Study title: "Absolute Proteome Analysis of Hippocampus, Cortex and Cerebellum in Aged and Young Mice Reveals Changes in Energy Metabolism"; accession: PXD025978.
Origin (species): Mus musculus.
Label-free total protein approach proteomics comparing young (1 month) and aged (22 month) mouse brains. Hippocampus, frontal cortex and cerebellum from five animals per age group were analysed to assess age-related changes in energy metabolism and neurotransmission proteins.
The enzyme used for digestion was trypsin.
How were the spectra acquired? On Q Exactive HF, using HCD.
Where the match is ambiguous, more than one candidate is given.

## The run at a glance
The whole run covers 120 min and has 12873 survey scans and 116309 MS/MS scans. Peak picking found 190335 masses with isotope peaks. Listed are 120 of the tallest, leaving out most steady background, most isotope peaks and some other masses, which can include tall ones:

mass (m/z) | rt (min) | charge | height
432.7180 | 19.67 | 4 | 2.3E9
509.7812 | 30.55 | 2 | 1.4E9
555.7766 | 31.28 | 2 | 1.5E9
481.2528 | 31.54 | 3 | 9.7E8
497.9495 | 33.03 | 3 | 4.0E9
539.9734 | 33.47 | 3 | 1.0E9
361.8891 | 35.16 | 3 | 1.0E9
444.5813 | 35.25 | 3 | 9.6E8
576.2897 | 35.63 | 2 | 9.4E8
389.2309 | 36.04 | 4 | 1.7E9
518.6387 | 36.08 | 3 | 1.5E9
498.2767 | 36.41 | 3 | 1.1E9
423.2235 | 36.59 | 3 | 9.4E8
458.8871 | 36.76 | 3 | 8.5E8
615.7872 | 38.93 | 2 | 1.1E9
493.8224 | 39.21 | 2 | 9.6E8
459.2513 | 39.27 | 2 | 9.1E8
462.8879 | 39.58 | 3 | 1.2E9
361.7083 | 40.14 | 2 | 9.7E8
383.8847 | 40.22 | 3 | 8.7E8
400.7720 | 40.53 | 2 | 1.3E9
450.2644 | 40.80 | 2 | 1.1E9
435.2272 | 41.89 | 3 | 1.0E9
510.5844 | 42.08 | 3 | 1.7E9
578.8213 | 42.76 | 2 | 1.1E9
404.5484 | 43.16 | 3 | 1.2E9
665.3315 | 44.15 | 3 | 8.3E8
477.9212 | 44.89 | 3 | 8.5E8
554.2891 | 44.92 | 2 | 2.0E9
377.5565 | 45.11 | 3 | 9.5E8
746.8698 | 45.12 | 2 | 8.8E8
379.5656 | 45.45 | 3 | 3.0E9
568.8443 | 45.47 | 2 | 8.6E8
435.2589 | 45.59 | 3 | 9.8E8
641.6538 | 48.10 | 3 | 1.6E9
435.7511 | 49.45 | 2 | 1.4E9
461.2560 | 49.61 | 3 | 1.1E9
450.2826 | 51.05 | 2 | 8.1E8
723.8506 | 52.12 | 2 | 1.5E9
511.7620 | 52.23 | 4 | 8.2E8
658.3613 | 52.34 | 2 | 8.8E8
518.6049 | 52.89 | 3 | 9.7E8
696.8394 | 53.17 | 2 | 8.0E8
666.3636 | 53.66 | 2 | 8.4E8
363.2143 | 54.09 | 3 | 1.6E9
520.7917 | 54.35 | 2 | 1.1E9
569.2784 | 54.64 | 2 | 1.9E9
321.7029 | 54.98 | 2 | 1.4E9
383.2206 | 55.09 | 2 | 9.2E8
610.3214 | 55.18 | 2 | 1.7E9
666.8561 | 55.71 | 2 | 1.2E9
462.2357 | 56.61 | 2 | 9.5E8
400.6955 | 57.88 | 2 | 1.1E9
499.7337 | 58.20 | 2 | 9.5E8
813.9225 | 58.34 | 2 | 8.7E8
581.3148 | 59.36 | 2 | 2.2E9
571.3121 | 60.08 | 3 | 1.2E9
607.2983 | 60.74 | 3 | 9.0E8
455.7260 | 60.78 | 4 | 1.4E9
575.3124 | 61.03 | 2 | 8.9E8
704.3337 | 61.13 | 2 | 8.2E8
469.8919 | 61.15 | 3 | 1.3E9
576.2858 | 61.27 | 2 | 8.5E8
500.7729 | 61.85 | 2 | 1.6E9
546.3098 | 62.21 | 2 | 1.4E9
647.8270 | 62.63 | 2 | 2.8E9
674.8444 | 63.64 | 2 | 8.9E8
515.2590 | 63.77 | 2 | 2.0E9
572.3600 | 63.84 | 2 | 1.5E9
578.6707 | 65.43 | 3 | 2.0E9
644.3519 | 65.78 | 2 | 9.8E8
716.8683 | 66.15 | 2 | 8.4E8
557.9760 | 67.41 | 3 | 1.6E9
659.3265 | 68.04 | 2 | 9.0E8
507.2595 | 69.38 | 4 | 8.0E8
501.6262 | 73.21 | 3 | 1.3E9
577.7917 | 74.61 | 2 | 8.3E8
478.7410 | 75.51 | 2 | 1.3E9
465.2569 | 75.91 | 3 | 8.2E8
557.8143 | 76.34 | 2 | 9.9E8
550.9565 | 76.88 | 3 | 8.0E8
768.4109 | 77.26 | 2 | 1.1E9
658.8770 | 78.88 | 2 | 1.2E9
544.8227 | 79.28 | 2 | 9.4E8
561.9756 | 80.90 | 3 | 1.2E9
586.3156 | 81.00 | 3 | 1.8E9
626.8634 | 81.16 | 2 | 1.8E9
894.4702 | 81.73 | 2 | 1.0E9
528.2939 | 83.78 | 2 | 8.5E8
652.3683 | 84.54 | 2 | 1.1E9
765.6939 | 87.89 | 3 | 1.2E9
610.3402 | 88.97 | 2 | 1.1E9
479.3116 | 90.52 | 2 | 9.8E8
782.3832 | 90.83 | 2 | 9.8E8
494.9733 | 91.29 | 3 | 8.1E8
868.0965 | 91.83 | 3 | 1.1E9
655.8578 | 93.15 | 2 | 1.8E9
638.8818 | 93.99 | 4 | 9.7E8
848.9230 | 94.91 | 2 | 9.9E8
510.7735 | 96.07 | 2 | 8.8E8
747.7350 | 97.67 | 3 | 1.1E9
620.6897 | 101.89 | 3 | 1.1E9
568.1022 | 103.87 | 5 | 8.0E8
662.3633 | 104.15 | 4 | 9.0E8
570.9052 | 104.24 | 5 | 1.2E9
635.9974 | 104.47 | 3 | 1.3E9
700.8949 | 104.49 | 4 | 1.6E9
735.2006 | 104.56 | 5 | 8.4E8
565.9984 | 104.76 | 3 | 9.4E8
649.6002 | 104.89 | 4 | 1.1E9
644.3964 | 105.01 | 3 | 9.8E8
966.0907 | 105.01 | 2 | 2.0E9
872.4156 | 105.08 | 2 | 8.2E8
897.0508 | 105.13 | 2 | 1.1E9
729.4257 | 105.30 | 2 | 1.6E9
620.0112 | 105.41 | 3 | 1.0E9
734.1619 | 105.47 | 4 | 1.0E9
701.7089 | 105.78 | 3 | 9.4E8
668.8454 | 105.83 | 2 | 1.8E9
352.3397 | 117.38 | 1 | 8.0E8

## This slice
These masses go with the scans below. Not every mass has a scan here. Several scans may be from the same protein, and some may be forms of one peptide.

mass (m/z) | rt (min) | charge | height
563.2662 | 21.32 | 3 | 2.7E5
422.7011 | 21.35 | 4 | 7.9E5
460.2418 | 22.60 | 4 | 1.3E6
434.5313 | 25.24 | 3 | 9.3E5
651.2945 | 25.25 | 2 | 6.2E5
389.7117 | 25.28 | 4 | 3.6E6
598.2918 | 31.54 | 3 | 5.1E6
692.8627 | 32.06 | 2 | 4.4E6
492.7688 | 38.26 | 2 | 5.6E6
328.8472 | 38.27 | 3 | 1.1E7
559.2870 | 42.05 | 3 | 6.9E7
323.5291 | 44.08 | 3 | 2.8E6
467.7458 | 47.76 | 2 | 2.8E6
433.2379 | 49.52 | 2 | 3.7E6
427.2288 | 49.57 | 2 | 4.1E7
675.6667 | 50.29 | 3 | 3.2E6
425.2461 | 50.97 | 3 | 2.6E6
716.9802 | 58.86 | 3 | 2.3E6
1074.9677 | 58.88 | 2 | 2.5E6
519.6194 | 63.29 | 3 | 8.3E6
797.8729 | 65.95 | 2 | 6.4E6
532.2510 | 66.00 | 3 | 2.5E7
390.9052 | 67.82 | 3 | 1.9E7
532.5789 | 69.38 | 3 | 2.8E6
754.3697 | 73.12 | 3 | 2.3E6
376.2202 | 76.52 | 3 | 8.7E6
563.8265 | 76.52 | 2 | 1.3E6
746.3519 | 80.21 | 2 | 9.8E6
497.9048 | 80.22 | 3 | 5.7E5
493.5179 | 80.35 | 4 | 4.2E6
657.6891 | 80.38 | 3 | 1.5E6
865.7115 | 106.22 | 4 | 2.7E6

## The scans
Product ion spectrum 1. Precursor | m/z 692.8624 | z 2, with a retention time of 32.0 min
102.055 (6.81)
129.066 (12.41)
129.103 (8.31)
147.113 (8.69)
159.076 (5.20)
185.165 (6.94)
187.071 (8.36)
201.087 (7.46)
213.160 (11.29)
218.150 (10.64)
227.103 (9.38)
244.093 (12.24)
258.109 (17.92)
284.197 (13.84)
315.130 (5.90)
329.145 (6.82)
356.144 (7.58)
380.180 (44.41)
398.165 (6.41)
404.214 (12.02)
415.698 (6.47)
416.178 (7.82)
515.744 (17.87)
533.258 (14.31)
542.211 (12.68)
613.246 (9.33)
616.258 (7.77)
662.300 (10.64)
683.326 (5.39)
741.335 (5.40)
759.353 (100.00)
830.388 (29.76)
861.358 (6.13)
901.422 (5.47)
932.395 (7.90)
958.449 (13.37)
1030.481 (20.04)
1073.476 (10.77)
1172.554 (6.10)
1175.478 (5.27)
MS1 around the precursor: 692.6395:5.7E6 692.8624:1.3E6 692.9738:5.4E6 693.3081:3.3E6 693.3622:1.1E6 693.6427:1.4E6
Labelled peaks: 147.113 y1, 1030.481 y9, 515.744 y9²⁺, 1172.554 y11, 213.160 b2, 284.197 b3, 129.103 y1-H2O, 185.165 a2, 102.055 Imm-E
Best match: VLAAPQEESNAQK - fairly high
Likely also present: AGEASAESTGAADGAAPEEGEAK/3 at m/z 692.64, with 129.066 b2, 218.150 y2, 258.109 b3, 329.145 b4, 404.214 y4, 416.178 b5, 533.258 y5, 616.258 b7, 662.300 y6, 759.353 y7, 830.388 y8, 861.358 b10, 901.422 y9, 932.395 b11, 958.449 y10, 1073.476 y11, 1175.478 b14

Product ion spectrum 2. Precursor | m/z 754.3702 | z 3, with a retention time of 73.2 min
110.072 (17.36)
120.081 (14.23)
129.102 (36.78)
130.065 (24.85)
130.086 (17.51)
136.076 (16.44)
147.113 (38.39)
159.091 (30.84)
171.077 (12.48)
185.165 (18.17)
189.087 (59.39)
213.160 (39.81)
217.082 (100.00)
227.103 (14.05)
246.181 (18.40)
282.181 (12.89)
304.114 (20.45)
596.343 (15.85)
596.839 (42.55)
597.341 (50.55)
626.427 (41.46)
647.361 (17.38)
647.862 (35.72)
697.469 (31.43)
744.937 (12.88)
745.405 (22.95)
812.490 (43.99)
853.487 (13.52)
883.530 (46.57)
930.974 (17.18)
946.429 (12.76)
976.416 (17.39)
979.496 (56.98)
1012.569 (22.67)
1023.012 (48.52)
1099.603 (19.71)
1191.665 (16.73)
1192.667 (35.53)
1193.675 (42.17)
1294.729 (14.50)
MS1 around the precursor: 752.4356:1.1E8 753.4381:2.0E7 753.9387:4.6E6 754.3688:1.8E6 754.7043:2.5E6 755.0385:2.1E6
Labelled peaks: 147.113 y1, 246.181 y2, 626.427 y6, 697.469 y7, 812.490 y8, 883.530 y9, 1012.569 y10, 1099.603 y11, 930.974 y17²⁺, 979.496 y18²⁺, 1023.012 y19²⁺, 217.082 b2, 304.114 b3, 976.416 b9, 129.102 y1-H2O, 130.086 y1-NH3, 189.087 a2, 282.181 int(APL), 159.091 Imm-W
Best match: SESPSTRCQWSEADAPLAVVK - high

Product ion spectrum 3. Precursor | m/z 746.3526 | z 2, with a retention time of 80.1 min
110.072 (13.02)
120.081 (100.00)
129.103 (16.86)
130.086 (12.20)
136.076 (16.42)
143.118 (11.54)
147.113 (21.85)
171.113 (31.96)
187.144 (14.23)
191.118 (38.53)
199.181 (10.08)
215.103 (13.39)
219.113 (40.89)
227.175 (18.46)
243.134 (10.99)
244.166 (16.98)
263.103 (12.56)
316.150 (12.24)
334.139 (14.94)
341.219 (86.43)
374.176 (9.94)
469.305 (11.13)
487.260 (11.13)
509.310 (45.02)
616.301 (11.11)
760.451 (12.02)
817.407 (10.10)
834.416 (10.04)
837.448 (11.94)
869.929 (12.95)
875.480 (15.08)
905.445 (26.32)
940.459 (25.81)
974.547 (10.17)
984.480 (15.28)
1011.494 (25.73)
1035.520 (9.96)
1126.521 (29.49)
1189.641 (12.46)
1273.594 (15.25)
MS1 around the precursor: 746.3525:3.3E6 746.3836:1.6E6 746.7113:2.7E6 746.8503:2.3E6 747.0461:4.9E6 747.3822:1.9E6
Labelled peaks: 147.113 y1, 244.166 y2, 341.219 y3, 509.310 y5, 837.448 y8, 940.459 y9, 1011.494 y10, 1126.521 y11, 1273.594 y12, 219.113 b2, 129.103 y1-H2O, 130.086 y1-NH3, 191.118 a2, 215.103 int(DV), 263.103 int(FD), 334.139 int(AFD), 120.081 Imm-F
Best match: FAFDACNDVPAPPK - high

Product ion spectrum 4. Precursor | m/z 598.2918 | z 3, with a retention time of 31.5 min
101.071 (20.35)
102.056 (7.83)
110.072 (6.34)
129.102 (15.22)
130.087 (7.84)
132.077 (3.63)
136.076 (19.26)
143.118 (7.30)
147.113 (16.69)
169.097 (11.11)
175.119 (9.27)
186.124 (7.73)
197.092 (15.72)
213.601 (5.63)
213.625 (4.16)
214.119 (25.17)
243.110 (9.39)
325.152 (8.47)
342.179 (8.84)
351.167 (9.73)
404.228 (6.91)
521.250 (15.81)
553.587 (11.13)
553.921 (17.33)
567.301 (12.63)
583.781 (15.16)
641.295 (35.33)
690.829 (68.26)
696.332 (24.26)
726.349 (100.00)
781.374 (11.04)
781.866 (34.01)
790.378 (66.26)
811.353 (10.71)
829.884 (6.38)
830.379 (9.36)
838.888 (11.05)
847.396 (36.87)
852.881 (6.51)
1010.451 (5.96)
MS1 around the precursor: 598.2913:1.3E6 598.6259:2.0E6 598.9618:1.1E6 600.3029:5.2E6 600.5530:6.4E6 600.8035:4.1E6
Labelled peaks: 175.119 y1, 404.228 y3, 696.332 y5, 811.353 y6, 1010.451 y8, 583.781 y9²⁺, 641.295 y10²⁺, 690.829 y11²⁺, 726.349 y12²⁺, 790.378 y13²⁺, 847.396 y14²⁺, 214.119 b2, 342.179 b3, 781.374 y13-H2O²⁺, 781.866 y13-NH3²⁺, 838.888 y14-NH3²⁺, 197.092 b2-NH3, 325.152 b3-NH3, 186.124 a2, 243.110 int(NQ), 101.071 Imm-Q, 102.056 Imm-E, 136.076 Imm-Y
Best match: VNQAVDRAQDEYTQR - high

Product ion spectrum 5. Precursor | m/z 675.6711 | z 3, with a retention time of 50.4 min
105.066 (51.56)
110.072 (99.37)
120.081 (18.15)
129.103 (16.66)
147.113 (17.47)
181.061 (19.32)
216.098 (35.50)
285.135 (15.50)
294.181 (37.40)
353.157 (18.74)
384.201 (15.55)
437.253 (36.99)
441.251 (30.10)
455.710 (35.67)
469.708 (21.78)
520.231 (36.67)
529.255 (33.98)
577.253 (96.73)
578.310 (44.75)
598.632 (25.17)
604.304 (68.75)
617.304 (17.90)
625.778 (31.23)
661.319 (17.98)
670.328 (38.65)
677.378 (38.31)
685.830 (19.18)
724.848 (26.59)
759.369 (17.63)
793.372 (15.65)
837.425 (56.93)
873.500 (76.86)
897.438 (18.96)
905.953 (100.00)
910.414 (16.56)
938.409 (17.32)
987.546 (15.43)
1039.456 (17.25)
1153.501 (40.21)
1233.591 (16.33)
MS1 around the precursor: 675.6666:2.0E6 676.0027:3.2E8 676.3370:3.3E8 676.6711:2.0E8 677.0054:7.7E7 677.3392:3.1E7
Labelled peaks: nothing assigned
Best match: no reliable match

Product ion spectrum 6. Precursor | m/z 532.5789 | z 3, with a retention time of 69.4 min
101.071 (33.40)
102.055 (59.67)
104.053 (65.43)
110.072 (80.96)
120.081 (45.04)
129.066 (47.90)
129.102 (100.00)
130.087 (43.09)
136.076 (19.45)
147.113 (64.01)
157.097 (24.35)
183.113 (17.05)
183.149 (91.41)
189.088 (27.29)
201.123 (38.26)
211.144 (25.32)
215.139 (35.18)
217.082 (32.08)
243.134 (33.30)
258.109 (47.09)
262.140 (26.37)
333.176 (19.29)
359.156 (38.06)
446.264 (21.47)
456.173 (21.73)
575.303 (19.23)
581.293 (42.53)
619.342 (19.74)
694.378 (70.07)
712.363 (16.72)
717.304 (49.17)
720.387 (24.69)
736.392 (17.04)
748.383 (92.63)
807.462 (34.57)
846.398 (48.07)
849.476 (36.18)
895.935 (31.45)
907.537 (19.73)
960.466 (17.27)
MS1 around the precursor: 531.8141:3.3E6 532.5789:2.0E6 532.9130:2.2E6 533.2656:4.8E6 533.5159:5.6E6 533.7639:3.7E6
Labelled peaks: 147.113 y1, 262.140 y2, 189.088 y3²⁺, 717.304 y6, 359.156 y6²⁺, 619.342 b5, 748.383 b6, 129.102 y1-H2O, 130.087 y1-NH3, 720.387 a6, 456.173 int(PNEN(+0.98)), 102.055 Imm-E, 104.053 Imm-M, 120.081 Imm-F
Best match: LRCVFEMPNEN(+0.98)DK - low or LRCVFEMPN(+0.98)ENDK - low
Positional isomers that this scan does not fully resolve.

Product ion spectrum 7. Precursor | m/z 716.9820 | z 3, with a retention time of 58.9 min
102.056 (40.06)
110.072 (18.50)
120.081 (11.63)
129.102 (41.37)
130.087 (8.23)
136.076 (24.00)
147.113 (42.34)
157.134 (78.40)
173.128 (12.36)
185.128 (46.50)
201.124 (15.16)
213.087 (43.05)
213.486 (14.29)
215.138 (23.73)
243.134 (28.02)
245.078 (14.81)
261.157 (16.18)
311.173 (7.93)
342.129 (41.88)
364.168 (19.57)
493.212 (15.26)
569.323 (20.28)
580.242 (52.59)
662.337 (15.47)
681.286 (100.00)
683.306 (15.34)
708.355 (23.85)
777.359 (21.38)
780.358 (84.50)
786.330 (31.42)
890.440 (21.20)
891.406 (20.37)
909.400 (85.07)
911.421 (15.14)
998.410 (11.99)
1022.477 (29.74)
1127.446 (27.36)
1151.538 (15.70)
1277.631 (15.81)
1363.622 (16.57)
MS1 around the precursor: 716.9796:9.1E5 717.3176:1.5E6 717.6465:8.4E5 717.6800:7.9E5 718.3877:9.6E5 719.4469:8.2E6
Labelled peaks: 147.113 y1, 261.157 y2, 364.168 y3, 493.212 y4, 580.242 y5, 681.286 y6, 780.358 y7, 909.400 y8, 1022.477 y9, 1151.538 y10, 1363.622 y12, 185.128 b2, 786.330 b8, 998.410 b10, 1127.446 b11, 129.102 y1-H2O, 130.087 y1-NH3, 157.134 a2, 173.128 int(VT-CO), 201.124 int(VT), 213.087 int(PD), 215.138 int(IE-CO), 243.134 int(IE), 245.078 int(ED), 342.129 int(PDE), 102.056 Imm-E
Best match: AIEDEGGNPDEIEVTSECNK - high

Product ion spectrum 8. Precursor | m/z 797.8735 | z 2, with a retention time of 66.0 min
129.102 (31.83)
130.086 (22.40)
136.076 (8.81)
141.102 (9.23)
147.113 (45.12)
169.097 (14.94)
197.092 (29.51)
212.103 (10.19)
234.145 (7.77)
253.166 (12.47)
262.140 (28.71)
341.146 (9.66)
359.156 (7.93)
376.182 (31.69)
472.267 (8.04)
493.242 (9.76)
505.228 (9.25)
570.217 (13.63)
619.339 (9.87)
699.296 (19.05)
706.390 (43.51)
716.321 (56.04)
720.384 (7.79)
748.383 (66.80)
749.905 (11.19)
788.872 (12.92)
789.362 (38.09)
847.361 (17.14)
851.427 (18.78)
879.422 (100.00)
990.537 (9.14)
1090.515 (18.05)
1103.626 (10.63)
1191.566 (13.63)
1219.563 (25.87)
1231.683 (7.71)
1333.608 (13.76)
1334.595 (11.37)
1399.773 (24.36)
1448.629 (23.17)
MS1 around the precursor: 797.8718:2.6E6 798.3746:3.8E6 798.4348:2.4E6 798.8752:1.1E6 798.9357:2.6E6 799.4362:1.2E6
Labelled peaks: 147.113 y1, 262.140 y2, 376.182 y3, 505.228 y4, 716.321 y6, 847.361 y7, 472.267 b4, 619.339 b5, 748.383 b6, 879.422 b7, 1090.515 b9, 1219.563 b10, 1333.608 b11, 1448.629 b12, 129.102 y1-H2O, 130.086 y1-NH3, 359.156 y3-NH3, 699.296 y6-NH3, 253.166 b2-NH3, 720.384 a6, 851.427 a7, 1191.566 a10, 788.872 prec-H2O²⁺, 789.362 prec-NH3²⁺, 212.103 int(PN), 341.146 int(PNE), 570.217 int(PNEND)
Best match: LRCVFEMPNENDK - high

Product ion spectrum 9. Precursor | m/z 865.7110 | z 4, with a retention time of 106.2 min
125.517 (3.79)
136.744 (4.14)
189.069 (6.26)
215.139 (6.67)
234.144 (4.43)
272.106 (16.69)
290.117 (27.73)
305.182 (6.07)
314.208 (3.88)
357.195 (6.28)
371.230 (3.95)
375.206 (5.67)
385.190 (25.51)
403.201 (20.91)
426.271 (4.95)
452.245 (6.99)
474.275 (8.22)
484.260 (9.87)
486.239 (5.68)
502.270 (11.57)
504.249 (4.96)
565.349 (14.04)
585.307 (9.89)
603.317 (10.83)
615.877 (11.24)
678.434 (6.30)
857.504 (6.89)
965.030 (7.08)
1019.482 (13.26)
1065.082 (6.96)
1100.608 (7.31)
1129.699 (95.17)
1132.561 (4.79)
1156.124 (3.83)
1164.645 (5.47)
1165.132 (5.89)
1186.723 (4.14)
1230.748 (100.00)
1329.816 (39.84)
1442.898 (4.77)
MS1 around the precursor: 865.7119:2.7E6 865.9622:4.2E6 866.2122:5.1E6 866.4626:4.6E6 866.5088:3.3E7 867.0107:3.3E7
Labelled peaks: 234.144 y2, 965.030 y16²⁺, 1065.082 y18²⁺, 1100.608 y19²⁺, 1164.645 y20²⁺, 1019.482 b9, 1132.561 b10, 1156.124 y20-NH3²⁺
Best match: (-17.03)-QSVHLVENEIQASIEQIFSHLERLEILSSK - low
Likely also present: GMTLVTPLQLLLFASK/2 at m/z 866.51, with 189.069 b2, 290.117 b3, 305.182 y3, 403.201 b4, 502.270 b5, 603.317 b6, 1129.699 y10, 1230.748 y11, 1329.816 y12, 1442.898 y13

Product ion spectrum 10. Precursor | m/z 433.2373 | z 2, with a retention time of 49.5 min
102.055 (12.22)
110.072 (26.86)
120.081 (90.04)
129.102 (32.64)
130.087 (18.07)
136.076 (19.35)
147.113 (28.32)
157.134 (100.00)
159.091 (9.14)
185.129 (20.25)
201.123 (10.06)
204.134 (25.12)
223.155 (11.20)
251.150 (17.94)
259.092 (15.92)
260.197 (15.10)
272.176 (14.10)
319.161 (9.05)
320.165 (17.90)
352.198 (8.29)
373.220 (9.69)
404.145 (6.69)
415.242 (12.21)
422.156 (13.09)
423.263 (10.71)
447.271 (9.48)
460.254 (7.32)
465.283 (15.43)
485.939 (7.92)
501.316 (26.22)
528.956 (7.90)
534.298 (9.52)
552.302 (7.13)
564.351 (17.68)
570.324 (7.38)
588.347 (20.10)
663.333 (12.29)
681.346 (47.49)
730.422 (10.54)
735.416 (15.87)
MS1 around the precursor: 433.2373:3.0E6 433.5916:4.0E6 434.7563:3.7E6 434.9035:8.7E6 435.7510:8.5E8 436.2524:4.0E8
Labelled peaks: 147.113 y1, 260.197 y2, 423.263 y3, 552.302 y4, 681.346 y5, 185.129 b2, 129.102 y1-H2O, 130.087 y1-NH3, 534.298 y4-H2O, 663.333 y5-H2O, 157.134 a2, 404.145 int(EEY-H2O), 422.156 int(EEY), 102.055 Imm-E, 136.076 Imm-Y
Best match: AIEEYLK - high

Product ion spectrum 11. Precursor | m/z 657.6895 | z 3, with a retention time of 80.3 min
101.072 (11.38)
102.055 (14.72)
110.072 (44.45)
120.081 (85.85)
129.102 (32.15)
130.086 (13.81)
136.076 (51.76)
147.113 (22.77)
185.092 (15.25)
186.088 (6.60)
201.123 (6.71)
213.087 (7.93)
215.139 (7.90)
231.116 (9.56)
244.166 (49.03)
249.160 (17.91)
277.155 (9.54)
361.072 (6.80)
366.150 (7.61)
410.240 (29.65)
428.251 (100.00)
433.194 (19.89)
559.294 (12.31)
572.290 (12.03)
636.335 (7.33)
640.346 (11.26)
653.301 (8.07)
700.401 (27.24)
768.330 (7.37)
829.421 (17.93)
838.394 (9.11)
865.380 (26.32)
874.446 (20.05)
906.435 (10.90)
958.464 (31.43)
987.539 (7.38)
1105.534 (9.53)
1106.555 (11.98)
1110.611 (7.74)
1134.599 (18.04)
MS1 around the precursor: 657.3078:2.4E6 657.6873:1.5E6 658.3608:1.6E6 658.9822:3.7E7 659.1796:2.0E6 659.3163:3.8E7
Labelled peaks: 147.113 y1, 700.401 y6, 249.160 b4²⁺, 874.446 b7, 987.539 b8, 1134.599 b9, 636.335 b10²⁺, 129.102 y1-H2O, 130.086 y1-NH3, 559.294 b9-NH3²⁺, 101.072 Imm-Q, 110.072 Imm-H, 120.081 Imm-F
Best match: IQRVDFDIFHPSLQQK - fairly high

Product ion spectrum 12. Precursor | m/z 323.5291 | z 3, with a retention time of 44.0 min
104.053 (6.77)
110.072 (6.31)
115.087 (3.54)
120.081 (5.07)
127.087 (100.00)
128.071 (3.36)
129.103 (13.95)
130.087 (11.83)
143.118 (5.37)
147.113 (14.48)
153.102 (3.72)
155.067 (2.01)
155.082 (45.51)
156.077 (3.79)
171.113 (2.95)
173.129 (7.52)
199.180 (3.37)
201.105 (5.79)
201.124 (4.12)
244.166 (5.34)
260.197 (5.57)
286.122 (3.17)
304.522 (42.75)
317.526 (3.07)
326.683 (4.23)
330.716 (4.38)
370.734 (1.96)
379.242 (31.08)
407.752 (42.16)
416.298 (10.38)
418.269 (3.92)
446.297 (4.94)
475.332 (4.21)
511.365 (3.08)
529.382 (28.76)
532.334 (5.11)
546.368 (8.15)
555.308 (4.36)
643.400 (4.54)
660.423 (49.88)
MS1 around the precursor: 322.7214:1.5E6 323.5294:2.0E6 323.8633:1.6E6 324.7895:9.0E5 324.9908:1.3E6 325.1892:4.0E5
Labelled peaks: 147.113 y1, 260.197 y2, 416.298 y3, 529.382 y4, 660.423 y5, 330.716 y5²⁺, 379.242 y6²⁺, 407.752 y7²⁺, 304.522 y8³⁺, 155.082 b2, 129.103 y1-H2O, 130.087 y1-NH3, 643.400 y5-NH3, 127.087 a2, 317.526 prec-H2O³⁺, 286.122 int(GPM), 104.053 Imm-M
Best match: GPGPMIRIK - high

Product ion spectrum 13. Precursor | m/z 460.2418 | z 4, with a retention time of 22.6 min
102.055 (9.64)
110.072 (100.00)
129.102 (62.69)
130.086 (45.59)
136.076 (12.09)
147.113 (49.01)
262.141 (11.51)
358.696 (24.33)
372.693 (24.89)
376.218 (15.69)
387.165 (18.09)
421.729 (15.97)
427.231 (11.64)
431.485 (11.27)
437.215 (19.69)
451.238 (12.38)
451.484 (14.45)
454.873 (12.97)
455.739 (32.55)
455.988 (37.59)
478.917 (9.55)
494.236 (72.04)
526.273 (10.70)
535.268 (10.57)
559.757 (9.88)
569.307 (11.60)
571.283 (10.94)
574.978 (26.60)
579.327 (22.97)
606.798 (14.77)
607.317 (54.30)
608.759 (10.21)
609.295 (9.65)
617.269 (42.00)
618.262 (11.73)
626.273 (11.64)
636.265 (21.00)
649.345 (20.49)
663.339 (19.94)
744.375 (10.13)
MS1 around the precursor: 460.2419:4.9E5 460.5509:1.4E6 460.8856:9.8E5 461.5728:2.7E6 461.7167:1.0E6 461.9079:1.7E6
Labelled peaks: 147.113 y1, 376.218 y4, 574.978 y15³⁺, 431.485 y15⁴⁺, 571.283 b9²⁺, 606.798 b10²⁺, 663.339 b11²⁺, 129.102 y1-H2O, 130.086 y1-NH3, 455.739 prec-H2O⁴⁺, 455.988 prec-NH3⁴⁺, 102.055 Imm-E, 110.072 Imm-H, 136.076 Imm-Y
Best match: N(+0.98)GYNLRRHEAIHTGAK - very low or NGYN(+0.98)LRRHEAIHTGAK - very low
Positional isomers that this scan does not fully resolve.

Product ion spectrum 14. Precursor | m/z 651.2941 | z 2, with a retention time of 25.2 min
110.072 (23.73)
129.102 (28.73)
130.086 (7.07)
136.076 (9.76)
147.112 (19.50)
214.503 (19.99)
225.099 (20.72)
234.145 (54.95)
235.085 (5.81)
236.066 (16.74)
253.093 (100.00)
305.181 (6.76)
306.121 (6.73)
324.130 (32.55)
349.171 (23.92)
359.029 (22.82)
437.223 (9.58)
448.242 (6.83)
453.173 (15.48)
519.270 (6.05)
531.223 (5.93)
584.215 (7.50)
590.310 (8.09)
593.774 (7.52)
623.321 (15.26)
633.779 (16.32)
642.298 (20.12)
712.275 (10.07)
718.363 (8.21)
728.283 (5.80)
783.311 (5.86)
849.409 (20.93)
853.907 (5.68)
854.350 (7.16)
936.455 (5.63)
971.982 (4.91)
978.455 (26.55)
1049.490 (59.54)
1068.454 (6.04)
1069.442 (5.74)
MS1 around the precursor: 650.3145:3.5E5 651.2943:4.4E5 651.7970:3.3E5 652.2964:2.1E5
Labelled peaks: 147.112 y1, 234.145 y2, 349.171 y3, 448.242 y4, 519.270 y5, 590.310 y6, 718.363 y7, 849.409 y8, 978.455 y9, 1049.490 y10, 593.774 y11²⁺, 253.093 b2, 324.130 b3, 453.173 b4, 584.215 b5, 712.275 b6, 783.311 b7, 854.350 b8, 1068.454 b10, 129.102 y1-H2O, 130.086 y1-NH3, 235.085 b2-H2O, 306.121 b3-H2O, 225.099 a2, 642.298 prec-H2O²⁺, 110.072 Imm-H
Best match: DHAEMQAAVDSK - high

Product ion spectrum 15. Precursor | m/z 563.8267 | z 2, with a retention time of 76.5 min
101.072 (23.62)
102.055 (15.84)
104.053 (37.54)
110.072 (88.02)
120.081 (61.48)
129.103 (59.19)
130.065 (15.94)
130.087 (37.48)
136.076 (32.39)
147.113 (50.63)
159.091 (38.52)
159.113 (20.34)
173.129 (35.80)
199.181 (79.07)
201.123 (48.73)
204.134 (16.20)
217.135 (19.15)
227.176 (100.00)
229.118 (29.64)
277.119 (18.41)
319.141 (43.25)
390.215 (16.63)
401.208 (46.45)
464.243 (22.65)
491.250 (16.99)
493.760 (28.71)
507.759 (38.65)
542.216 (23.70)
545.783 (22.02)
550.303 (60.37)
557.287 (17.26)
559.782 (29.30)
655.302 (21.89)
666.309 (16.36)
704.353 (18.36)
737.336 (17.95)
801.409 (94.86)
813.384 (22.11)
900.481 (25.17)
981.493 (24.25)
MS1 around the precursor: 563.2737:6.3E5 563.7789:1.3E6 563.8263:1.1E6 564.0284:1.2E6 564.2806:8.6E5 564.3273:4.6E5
Labelled peaks: 147.113 y1, 557.287 y5, 704.353 y6, 801.409 y7, 401.208 y7²⁺, 900.481 y8, 227.176 b2, 129.103 y1-H2O, 130.087 y1-NH3, 199.181 a2, 542.216 int(PFCGH), 655.302 int(PFCGHI), 110.072 Imm-H, 120.081 Imm-F
Best match: LIVPFCGHIK - high

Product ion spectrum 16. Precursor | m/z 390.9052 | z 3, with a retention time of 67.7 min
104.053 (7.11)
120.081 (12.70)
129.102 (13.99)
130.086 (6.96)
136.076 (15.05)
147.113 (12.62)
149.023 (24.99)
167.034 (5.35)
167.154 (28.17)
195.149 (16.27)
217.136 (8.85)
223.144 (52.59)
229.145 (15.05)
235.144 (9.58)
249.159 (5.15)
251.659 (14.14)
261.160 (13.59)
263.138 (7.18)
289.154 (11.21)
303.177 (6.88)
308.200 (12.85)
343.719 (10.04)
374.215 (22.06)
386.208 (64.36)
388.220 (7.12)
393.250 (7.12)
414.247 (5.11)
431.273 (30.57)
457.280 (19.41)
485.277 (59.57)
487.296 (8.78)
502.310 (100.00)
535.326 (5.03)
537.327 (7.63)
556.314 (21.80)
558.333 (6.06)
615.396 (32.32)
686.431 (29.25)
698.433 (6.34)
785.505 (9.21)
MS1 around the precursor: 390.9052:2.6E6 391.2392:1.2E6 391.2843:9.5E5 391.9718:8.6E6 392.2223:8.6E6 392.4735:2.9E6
Labelled peaks: 147.113 y1, 502.310 y4, 251.659 y4²⁺, 686.431 y6, 343.719 y6²⁺, 785.505 y7, 393.250 y7²⁺, 386.208 b4, 485.277 b5, 129.102 y1-H2O, 130.086 y1-NH3, 457.280 a5
Best match: LSQGVIAQARK - very low

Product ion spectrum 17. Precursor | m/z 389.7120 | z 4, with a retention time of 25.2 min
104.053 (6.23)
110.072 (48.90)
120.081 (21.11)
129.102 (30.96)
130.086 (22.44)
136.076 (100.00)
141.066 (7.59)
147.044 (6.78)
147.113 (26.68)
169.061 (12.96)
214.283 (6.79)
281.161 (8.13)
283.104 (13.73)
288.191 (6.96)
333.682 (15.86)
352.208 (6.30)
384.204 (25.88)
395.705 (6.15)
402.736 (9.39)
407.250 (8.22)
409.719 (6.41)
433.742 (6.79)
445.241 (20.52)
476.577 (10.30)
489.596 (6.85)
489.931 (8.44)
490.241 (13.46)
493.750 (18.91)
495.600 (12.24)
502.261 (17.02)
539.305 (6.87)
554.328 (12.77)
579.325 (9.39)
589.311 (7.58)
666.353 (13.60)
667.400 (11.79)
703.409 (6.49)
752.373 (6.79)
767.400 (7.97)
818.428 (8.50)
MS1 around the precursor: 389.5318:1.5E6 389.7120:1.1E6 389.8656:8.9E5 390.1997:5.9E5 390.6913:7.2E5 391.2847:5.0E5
Labelled peaks: 147.113 y1, 667.400 y5, 402.736 y6²⁺, 495.600 y11³⁺, 490.241 b4, 589.311 b5, 752.373 b6, 129.102 y1-H2O, 130.086 y1-NH3, 110.072 Imm-H, 120.081 Imm-F, 136.076 Imm-Y
Best match: AFRDVYHLNRHK - high

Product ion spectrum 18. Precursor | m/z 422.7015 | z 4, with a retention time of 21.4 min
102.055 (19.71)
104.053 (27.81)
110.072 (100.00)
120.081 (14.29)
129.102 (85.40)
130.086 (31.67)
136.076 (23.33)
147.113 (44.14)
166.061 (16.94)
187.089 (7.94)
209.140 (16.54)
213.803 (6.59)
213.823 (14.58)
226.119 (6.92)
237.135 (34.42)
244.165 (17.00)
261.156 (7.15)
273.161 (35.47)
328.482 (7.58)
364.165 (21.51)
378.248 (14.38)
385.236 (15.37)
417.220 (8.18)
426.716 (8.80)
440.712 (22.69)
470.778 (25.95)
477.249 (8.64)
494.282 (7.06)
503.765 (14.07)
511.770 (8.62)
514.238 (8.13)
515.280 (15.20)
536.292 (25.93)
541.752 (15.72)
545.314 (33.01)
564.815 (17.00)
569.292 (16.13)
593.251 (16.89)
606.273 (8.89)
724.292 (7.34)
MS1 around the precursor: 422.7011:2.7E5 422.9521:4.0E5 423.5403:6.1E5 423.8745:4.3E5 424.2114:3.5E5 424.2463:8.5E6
Labelled peaks: 147.113 y1, 261.156 y2, 364.165 y3, 477.249 y4, 237.135 b2, 440.712 b8²⁺, 541.752 b10²⁺, 606.273 b11²⁺, 129.102 y1-H2O, 130.086 y1-NH3, 209.140 a2, 102.055 Imm-E, 110.072 Imm-H
Best match: VHSQGPHHVCELCNK - high

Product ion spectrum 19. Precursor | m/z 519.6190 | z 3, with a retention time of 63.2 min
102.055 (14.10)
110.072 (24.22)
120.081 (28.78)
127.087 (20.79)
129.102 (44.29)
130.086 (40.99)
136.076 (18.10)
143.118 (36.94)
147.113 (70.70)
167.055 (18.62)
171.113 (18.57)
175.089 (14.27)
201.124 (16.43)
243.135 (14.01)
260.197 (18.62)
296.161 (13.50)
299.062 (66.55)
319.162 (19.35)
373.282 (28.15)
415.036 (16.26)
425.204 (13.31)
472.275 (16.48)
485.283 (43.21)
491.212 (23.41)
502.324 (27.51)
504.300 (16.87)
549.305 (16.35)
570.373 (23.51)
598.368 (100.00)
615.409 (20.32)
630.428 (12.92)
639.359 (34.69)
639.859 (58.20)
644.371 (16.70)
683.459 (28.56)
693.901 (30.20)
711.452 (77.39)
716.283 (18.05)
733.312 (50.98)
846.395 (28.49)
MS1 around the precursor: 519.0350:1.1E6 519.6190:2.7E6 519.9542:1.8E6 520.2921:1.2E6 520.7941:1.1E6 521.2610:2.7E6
Labelled peaks: nothing assigned
Best match: no confident match

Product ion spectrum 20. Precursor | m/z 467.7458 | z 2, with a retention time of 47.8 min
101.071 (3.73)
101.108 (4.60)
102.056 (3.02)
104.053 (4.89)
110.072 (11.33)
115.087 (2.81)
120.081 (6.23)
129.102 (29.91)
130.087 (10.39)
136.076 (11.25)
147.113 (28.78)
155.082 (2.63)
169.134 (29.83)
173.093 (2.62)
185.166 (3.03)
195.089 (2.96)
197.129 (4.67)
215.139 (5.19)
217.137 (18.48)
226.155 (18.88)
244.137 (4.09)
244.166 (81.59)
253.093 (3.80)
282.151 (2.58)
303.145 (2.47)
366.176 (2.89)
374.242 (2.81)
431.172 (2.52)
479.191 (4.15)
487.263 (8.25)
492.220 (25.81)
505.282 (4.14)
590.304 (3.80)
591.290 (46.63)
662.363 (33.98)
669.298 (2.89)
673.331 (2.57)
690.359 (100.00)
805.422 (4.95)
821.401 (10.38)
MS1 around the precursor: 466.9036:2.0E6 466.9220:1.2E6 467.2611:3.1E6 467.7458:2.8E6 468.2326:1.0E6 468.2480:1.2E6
Labelled peaks: 147.113 y1, 374.242 y3, 505.282 y4, 690.359 y6, 821.401 y7, 129.102 y1-H2O, 130.087 y1-NH3, 673.331 y6-NH3, 217.137 a2, 431.172 int(GQMN), 101.071 Imm-Q, 101.108 Imm-K, 104.053 Imm-M
Best match: LMGQMNIK - fairly high

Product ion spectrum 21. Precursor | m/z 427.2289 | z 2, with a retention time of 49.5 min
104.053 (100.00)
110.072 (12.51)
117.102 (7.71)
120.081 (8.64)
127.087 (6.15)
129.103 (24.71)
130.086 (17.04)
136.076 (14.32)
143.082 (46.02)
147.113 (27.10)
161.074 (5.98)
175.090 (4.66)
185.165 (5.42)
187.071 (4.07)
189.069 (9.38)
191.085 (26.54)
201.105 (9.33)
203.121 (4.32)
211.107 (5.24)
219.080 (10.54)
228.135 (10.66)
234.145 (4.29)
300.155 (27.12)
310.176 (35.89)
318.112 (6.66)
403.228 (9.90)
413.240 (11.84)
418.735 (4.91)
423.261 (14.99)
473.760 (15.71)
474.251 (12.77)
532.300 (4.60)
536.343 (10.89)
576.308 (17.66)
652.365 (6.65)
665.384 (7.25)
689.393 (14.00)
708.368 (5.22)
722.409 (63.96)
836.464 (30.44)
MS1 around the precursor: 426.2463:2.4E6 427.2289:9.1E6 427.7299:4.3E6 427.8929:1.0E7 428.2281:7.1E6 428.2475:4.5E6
Labelled peaks: 147.113 y1, 310.176 y2, 423.261 y3, 722.409 y6, 129.103 y1-H2O, 130.086 y1-NH3, 187.071 int(EG), 300.155 int(IEG), 413.240 int(IEGL), 104.053 Imm-M, 136.076 Imm-Y
Best match: MIEGLYK - very low or MADIYLK - very low
The fragments do not clearly separate these candidates.

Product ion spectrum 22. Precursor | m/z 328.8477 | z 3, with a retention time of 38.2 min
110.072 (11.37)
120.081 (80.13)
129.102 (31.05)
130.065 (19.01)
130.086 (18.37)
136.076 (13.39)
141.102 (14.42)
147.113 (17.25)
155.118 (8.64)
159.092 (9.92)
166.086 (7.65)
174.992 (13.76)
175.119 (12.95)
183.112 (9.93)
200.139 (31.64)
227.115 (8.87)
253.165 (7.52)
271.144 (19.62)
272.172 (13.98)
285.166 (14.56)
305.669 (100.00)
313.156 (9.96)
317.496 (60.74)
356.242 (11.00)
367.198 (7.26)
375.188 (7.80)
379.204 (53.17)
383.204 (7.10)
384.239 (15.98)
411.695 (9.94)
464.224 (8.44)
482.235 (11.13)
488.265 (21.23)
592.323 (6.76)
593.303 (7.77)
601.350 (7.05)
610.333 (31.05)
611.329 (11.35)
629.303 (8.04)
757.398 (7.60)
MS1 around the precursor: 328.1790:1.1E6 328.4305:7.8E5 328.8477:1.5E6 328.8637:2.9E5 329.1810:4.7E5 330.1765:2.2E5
Labelled peaks: 147.113 y1, 367.198 y3, 610.333 y5, 305.669 y5²⁺, 757.398 y6, 379.204 y6²⁺, 129.102 y1-H2O, 130.086 y1-NH3, 592.323 y5-H2O, 593.303 y5-NH3, 200.139 a2, 464.224 int(SRYG), 120.081 Imm-F, 136.076 Imm-Y
Best match: NLFSRYGK - high

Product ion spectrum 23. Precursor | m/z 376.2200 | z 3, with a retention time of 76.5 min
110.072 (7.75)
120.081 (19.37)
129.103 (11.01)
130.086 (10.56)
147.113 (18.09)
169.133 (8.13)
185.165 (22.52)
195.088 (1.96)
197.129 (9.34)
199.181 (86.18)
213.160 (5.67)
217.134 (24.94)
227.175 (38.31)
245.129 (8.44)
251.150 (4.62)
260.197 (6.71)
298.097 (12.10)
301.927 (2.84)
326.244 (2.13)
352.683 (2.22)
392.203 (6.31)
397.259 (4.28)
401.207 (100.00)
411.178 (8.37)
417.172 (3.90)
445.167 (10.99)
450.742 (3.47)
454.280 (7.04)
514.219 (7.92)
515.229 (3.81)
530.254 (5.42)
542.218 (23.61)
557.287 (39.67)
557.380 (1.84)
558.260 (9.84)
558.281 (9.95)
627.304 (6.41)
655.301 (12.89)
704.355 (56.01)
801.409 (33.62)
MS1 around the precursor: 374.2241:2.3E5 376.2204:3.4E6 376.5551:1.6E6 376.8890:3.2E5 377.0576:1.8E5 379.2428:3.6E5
The same neutral mass as scan 15, at another charge and at about the same time. Shared peaks include that scan's b2, y1, y5, y6, y7 and y7²⁺.
Labelled peaks: 147.113 y1, 260.197 y2, 397.259 y3, 454.280 y4, 557.287 y5, 704.355 y6, 352.683 y6²⁺, 801.409 y7, 401.207 y7²⁺, 450.742 y8²⁺, 227.175 b2, 326.244 b3, 129.103 y1-H2O, 130.086 y1-NH3, 199.181 a2, 169.133 int(VP-CO), 185.165 int(IV-CO), 195.088 int(GH), 197.129 int(VP), 213.160 int(IV), 217.134 int(PF-CO), 245.129 int(PF), 251.150 int(HI), 298.097 int(CGH), 411.178 int(CGHI), 445.167 int(FCGH), 542.218 int(PFCGH), 655.301 int(PFCGHI), 110.072 Imm-H, 120.081 Imm-F
Best match: LIVPFCGHIK - high

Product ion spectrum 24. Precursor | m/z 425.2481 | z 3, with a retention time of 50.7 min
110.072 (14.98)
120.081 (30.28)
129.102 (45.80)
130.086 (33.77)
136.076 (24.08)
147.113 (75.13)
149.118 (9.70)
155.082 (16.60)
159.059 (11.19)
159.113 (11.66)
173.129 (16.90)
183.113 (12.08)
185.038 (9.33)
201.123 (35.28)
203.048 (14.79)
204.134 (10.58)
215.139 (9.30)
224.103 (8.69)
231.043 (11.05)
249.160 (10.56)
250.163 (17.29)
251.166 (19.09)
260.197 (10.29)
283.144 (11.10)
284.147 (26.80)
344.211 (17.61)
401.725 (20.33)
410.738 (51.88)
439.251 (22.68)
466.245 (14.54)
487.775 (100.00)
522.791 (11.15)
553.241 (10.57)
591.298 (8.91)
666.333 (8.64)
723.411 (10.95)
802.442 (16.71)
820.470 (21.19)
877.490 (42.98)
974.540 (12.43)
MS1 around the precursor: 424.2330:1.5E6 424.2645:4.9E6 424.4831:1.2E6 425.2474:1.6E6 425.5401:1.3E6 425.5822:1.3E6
Labelled peaks: 147.113 y1, 723.411 y6, 820.470 y7, 410.738 y7²⁺, 877.490 y8, 439.251 y8²⁺, 974.540 y9, 487.775 y9²⁺, 201.123 b2, 129.102 y1-H2O, 130.086 y1-NH3, 183.113 b2-H2O, 173.129 a2, 155.082 int(PG), 136.076 Imm-Y
Best match: ISVPGPAVRYSK - high

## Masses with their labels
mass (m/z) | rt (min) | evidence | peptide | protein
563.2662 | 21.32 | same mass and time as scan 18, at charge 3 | VHSQGPHHVCELCNK | Maz
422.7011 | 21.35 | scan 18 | VHSQGPHHVCELCNK | Maz
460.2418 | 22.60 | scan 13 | N(+0.98)GYNLRRHEAIHTGAK (only a guess) | Maz, if the peptide is right
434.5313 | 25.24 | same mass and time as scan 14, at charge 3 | DHAEMQAAVDSK | Dab2ip
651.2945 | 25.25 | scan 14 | DHAEMQAAVDSK | Dab2ip
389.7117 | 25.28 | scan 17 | AFRDVYHLNRHK | Maz
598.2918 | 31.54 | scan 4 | VNQAVDRAQDEYTQR | Sv2c
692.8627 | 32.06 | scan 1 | VLAAPQEESNAQK | Ldah
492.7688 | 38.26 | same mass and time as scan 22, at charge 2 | NLFSRYGK | Safb
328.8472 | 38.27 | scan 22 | NLFSRYGK | Safb
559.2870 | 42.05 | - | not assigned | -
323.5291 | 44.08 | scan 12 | GPGPMIRIK | Dab2ip
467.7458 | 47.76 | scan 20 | LMGQMNIK | Ldah
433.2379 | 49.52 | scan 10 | AIEEYLK | Dab2ip
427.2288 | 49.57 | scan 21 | MIEGLYK (only a guess) | Camsap2, if the peptide is right
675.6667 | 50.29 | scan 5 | not assigned | -
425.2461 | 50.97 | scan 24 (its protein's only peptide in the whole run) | ISVPGPAVRYSK | Sugct (rests on one peptide)
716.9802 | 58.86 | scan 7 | AIEDEGGNPDEIEVTSECNK | Safb
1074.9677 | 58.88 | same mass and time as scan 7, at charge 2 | AIEDEGGNPDEIEVTSECNK | Safb
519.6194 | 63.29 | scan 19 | not assigned | -
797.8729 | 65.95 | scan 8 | LRCVFEMPNENDK | Vapa
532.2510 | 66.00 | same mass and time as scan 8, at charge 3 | LRCVFEMPNENDK | Vapa
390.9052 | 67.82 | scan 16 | LSQGVIAQARK (only a guess) | -
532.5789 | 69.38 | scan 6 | LRCVFEMPNEN(+0.98)DK (site uncertain) | Vapa
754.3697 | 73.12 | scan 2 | SESPSTRCQWSEADAPLAVVK | Safb (or a close relative)
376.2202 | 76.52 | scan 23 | LIVPFCGHIK | Lgalsl
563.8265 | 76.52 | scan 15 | LIVPFCGHIK | Lgalsl
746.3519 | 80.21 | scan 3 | FAFDACNDVPAPPK | Safb (or a close relative)
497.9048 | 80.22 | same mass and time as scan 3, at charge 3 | FAFDACNDVPAPPK | Safb (or a close relative)
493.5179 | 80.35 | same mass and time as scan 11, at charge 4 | IQRVDFDIFHPSLQQK | Ndufaf6
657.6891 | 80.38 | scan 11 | IQRVDFDIFHPSLQQK | Ndufaf6
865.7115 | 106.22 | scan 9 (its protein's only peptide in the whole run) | (-17.03)-QSVHLVENEIQASIEQIFSHLERLEILSSK (uncertain) | Gosr2, if the peptide is right (rests on one peptide)

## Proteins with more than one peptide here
- Scans 1 and 20: 2 peptides of Lipid droplet-associated hydrolase (Ldah, Q8BVA5). These scans cover residues 94-106 and 214-221 of its 326 residues.
- Scans 2, 3, 7 and 22: 4 peptides of Scaffold attachment factor B1 (Safb, D3YXK2). These scans cover residues 64-83, 296-316, 379-392 and 446-453 of its 937 residues. 2 of the peptides could also come from a close relative.
- Scans 10, 12 and 14: 3 peptides of Disabled homolog 2-interacting protein (Dab2ip, Q3UHC7). These scans cover residues 323-331, 421-427 and 1116-1127 of its 1189 residues.
- Scans 17 and 18: 2 peptides of Myc-associated zinc finger protein (Maz, P56671). These scans cover residues 287-298 and 412-426 of its 477 residues. Scan 13 may belong here too.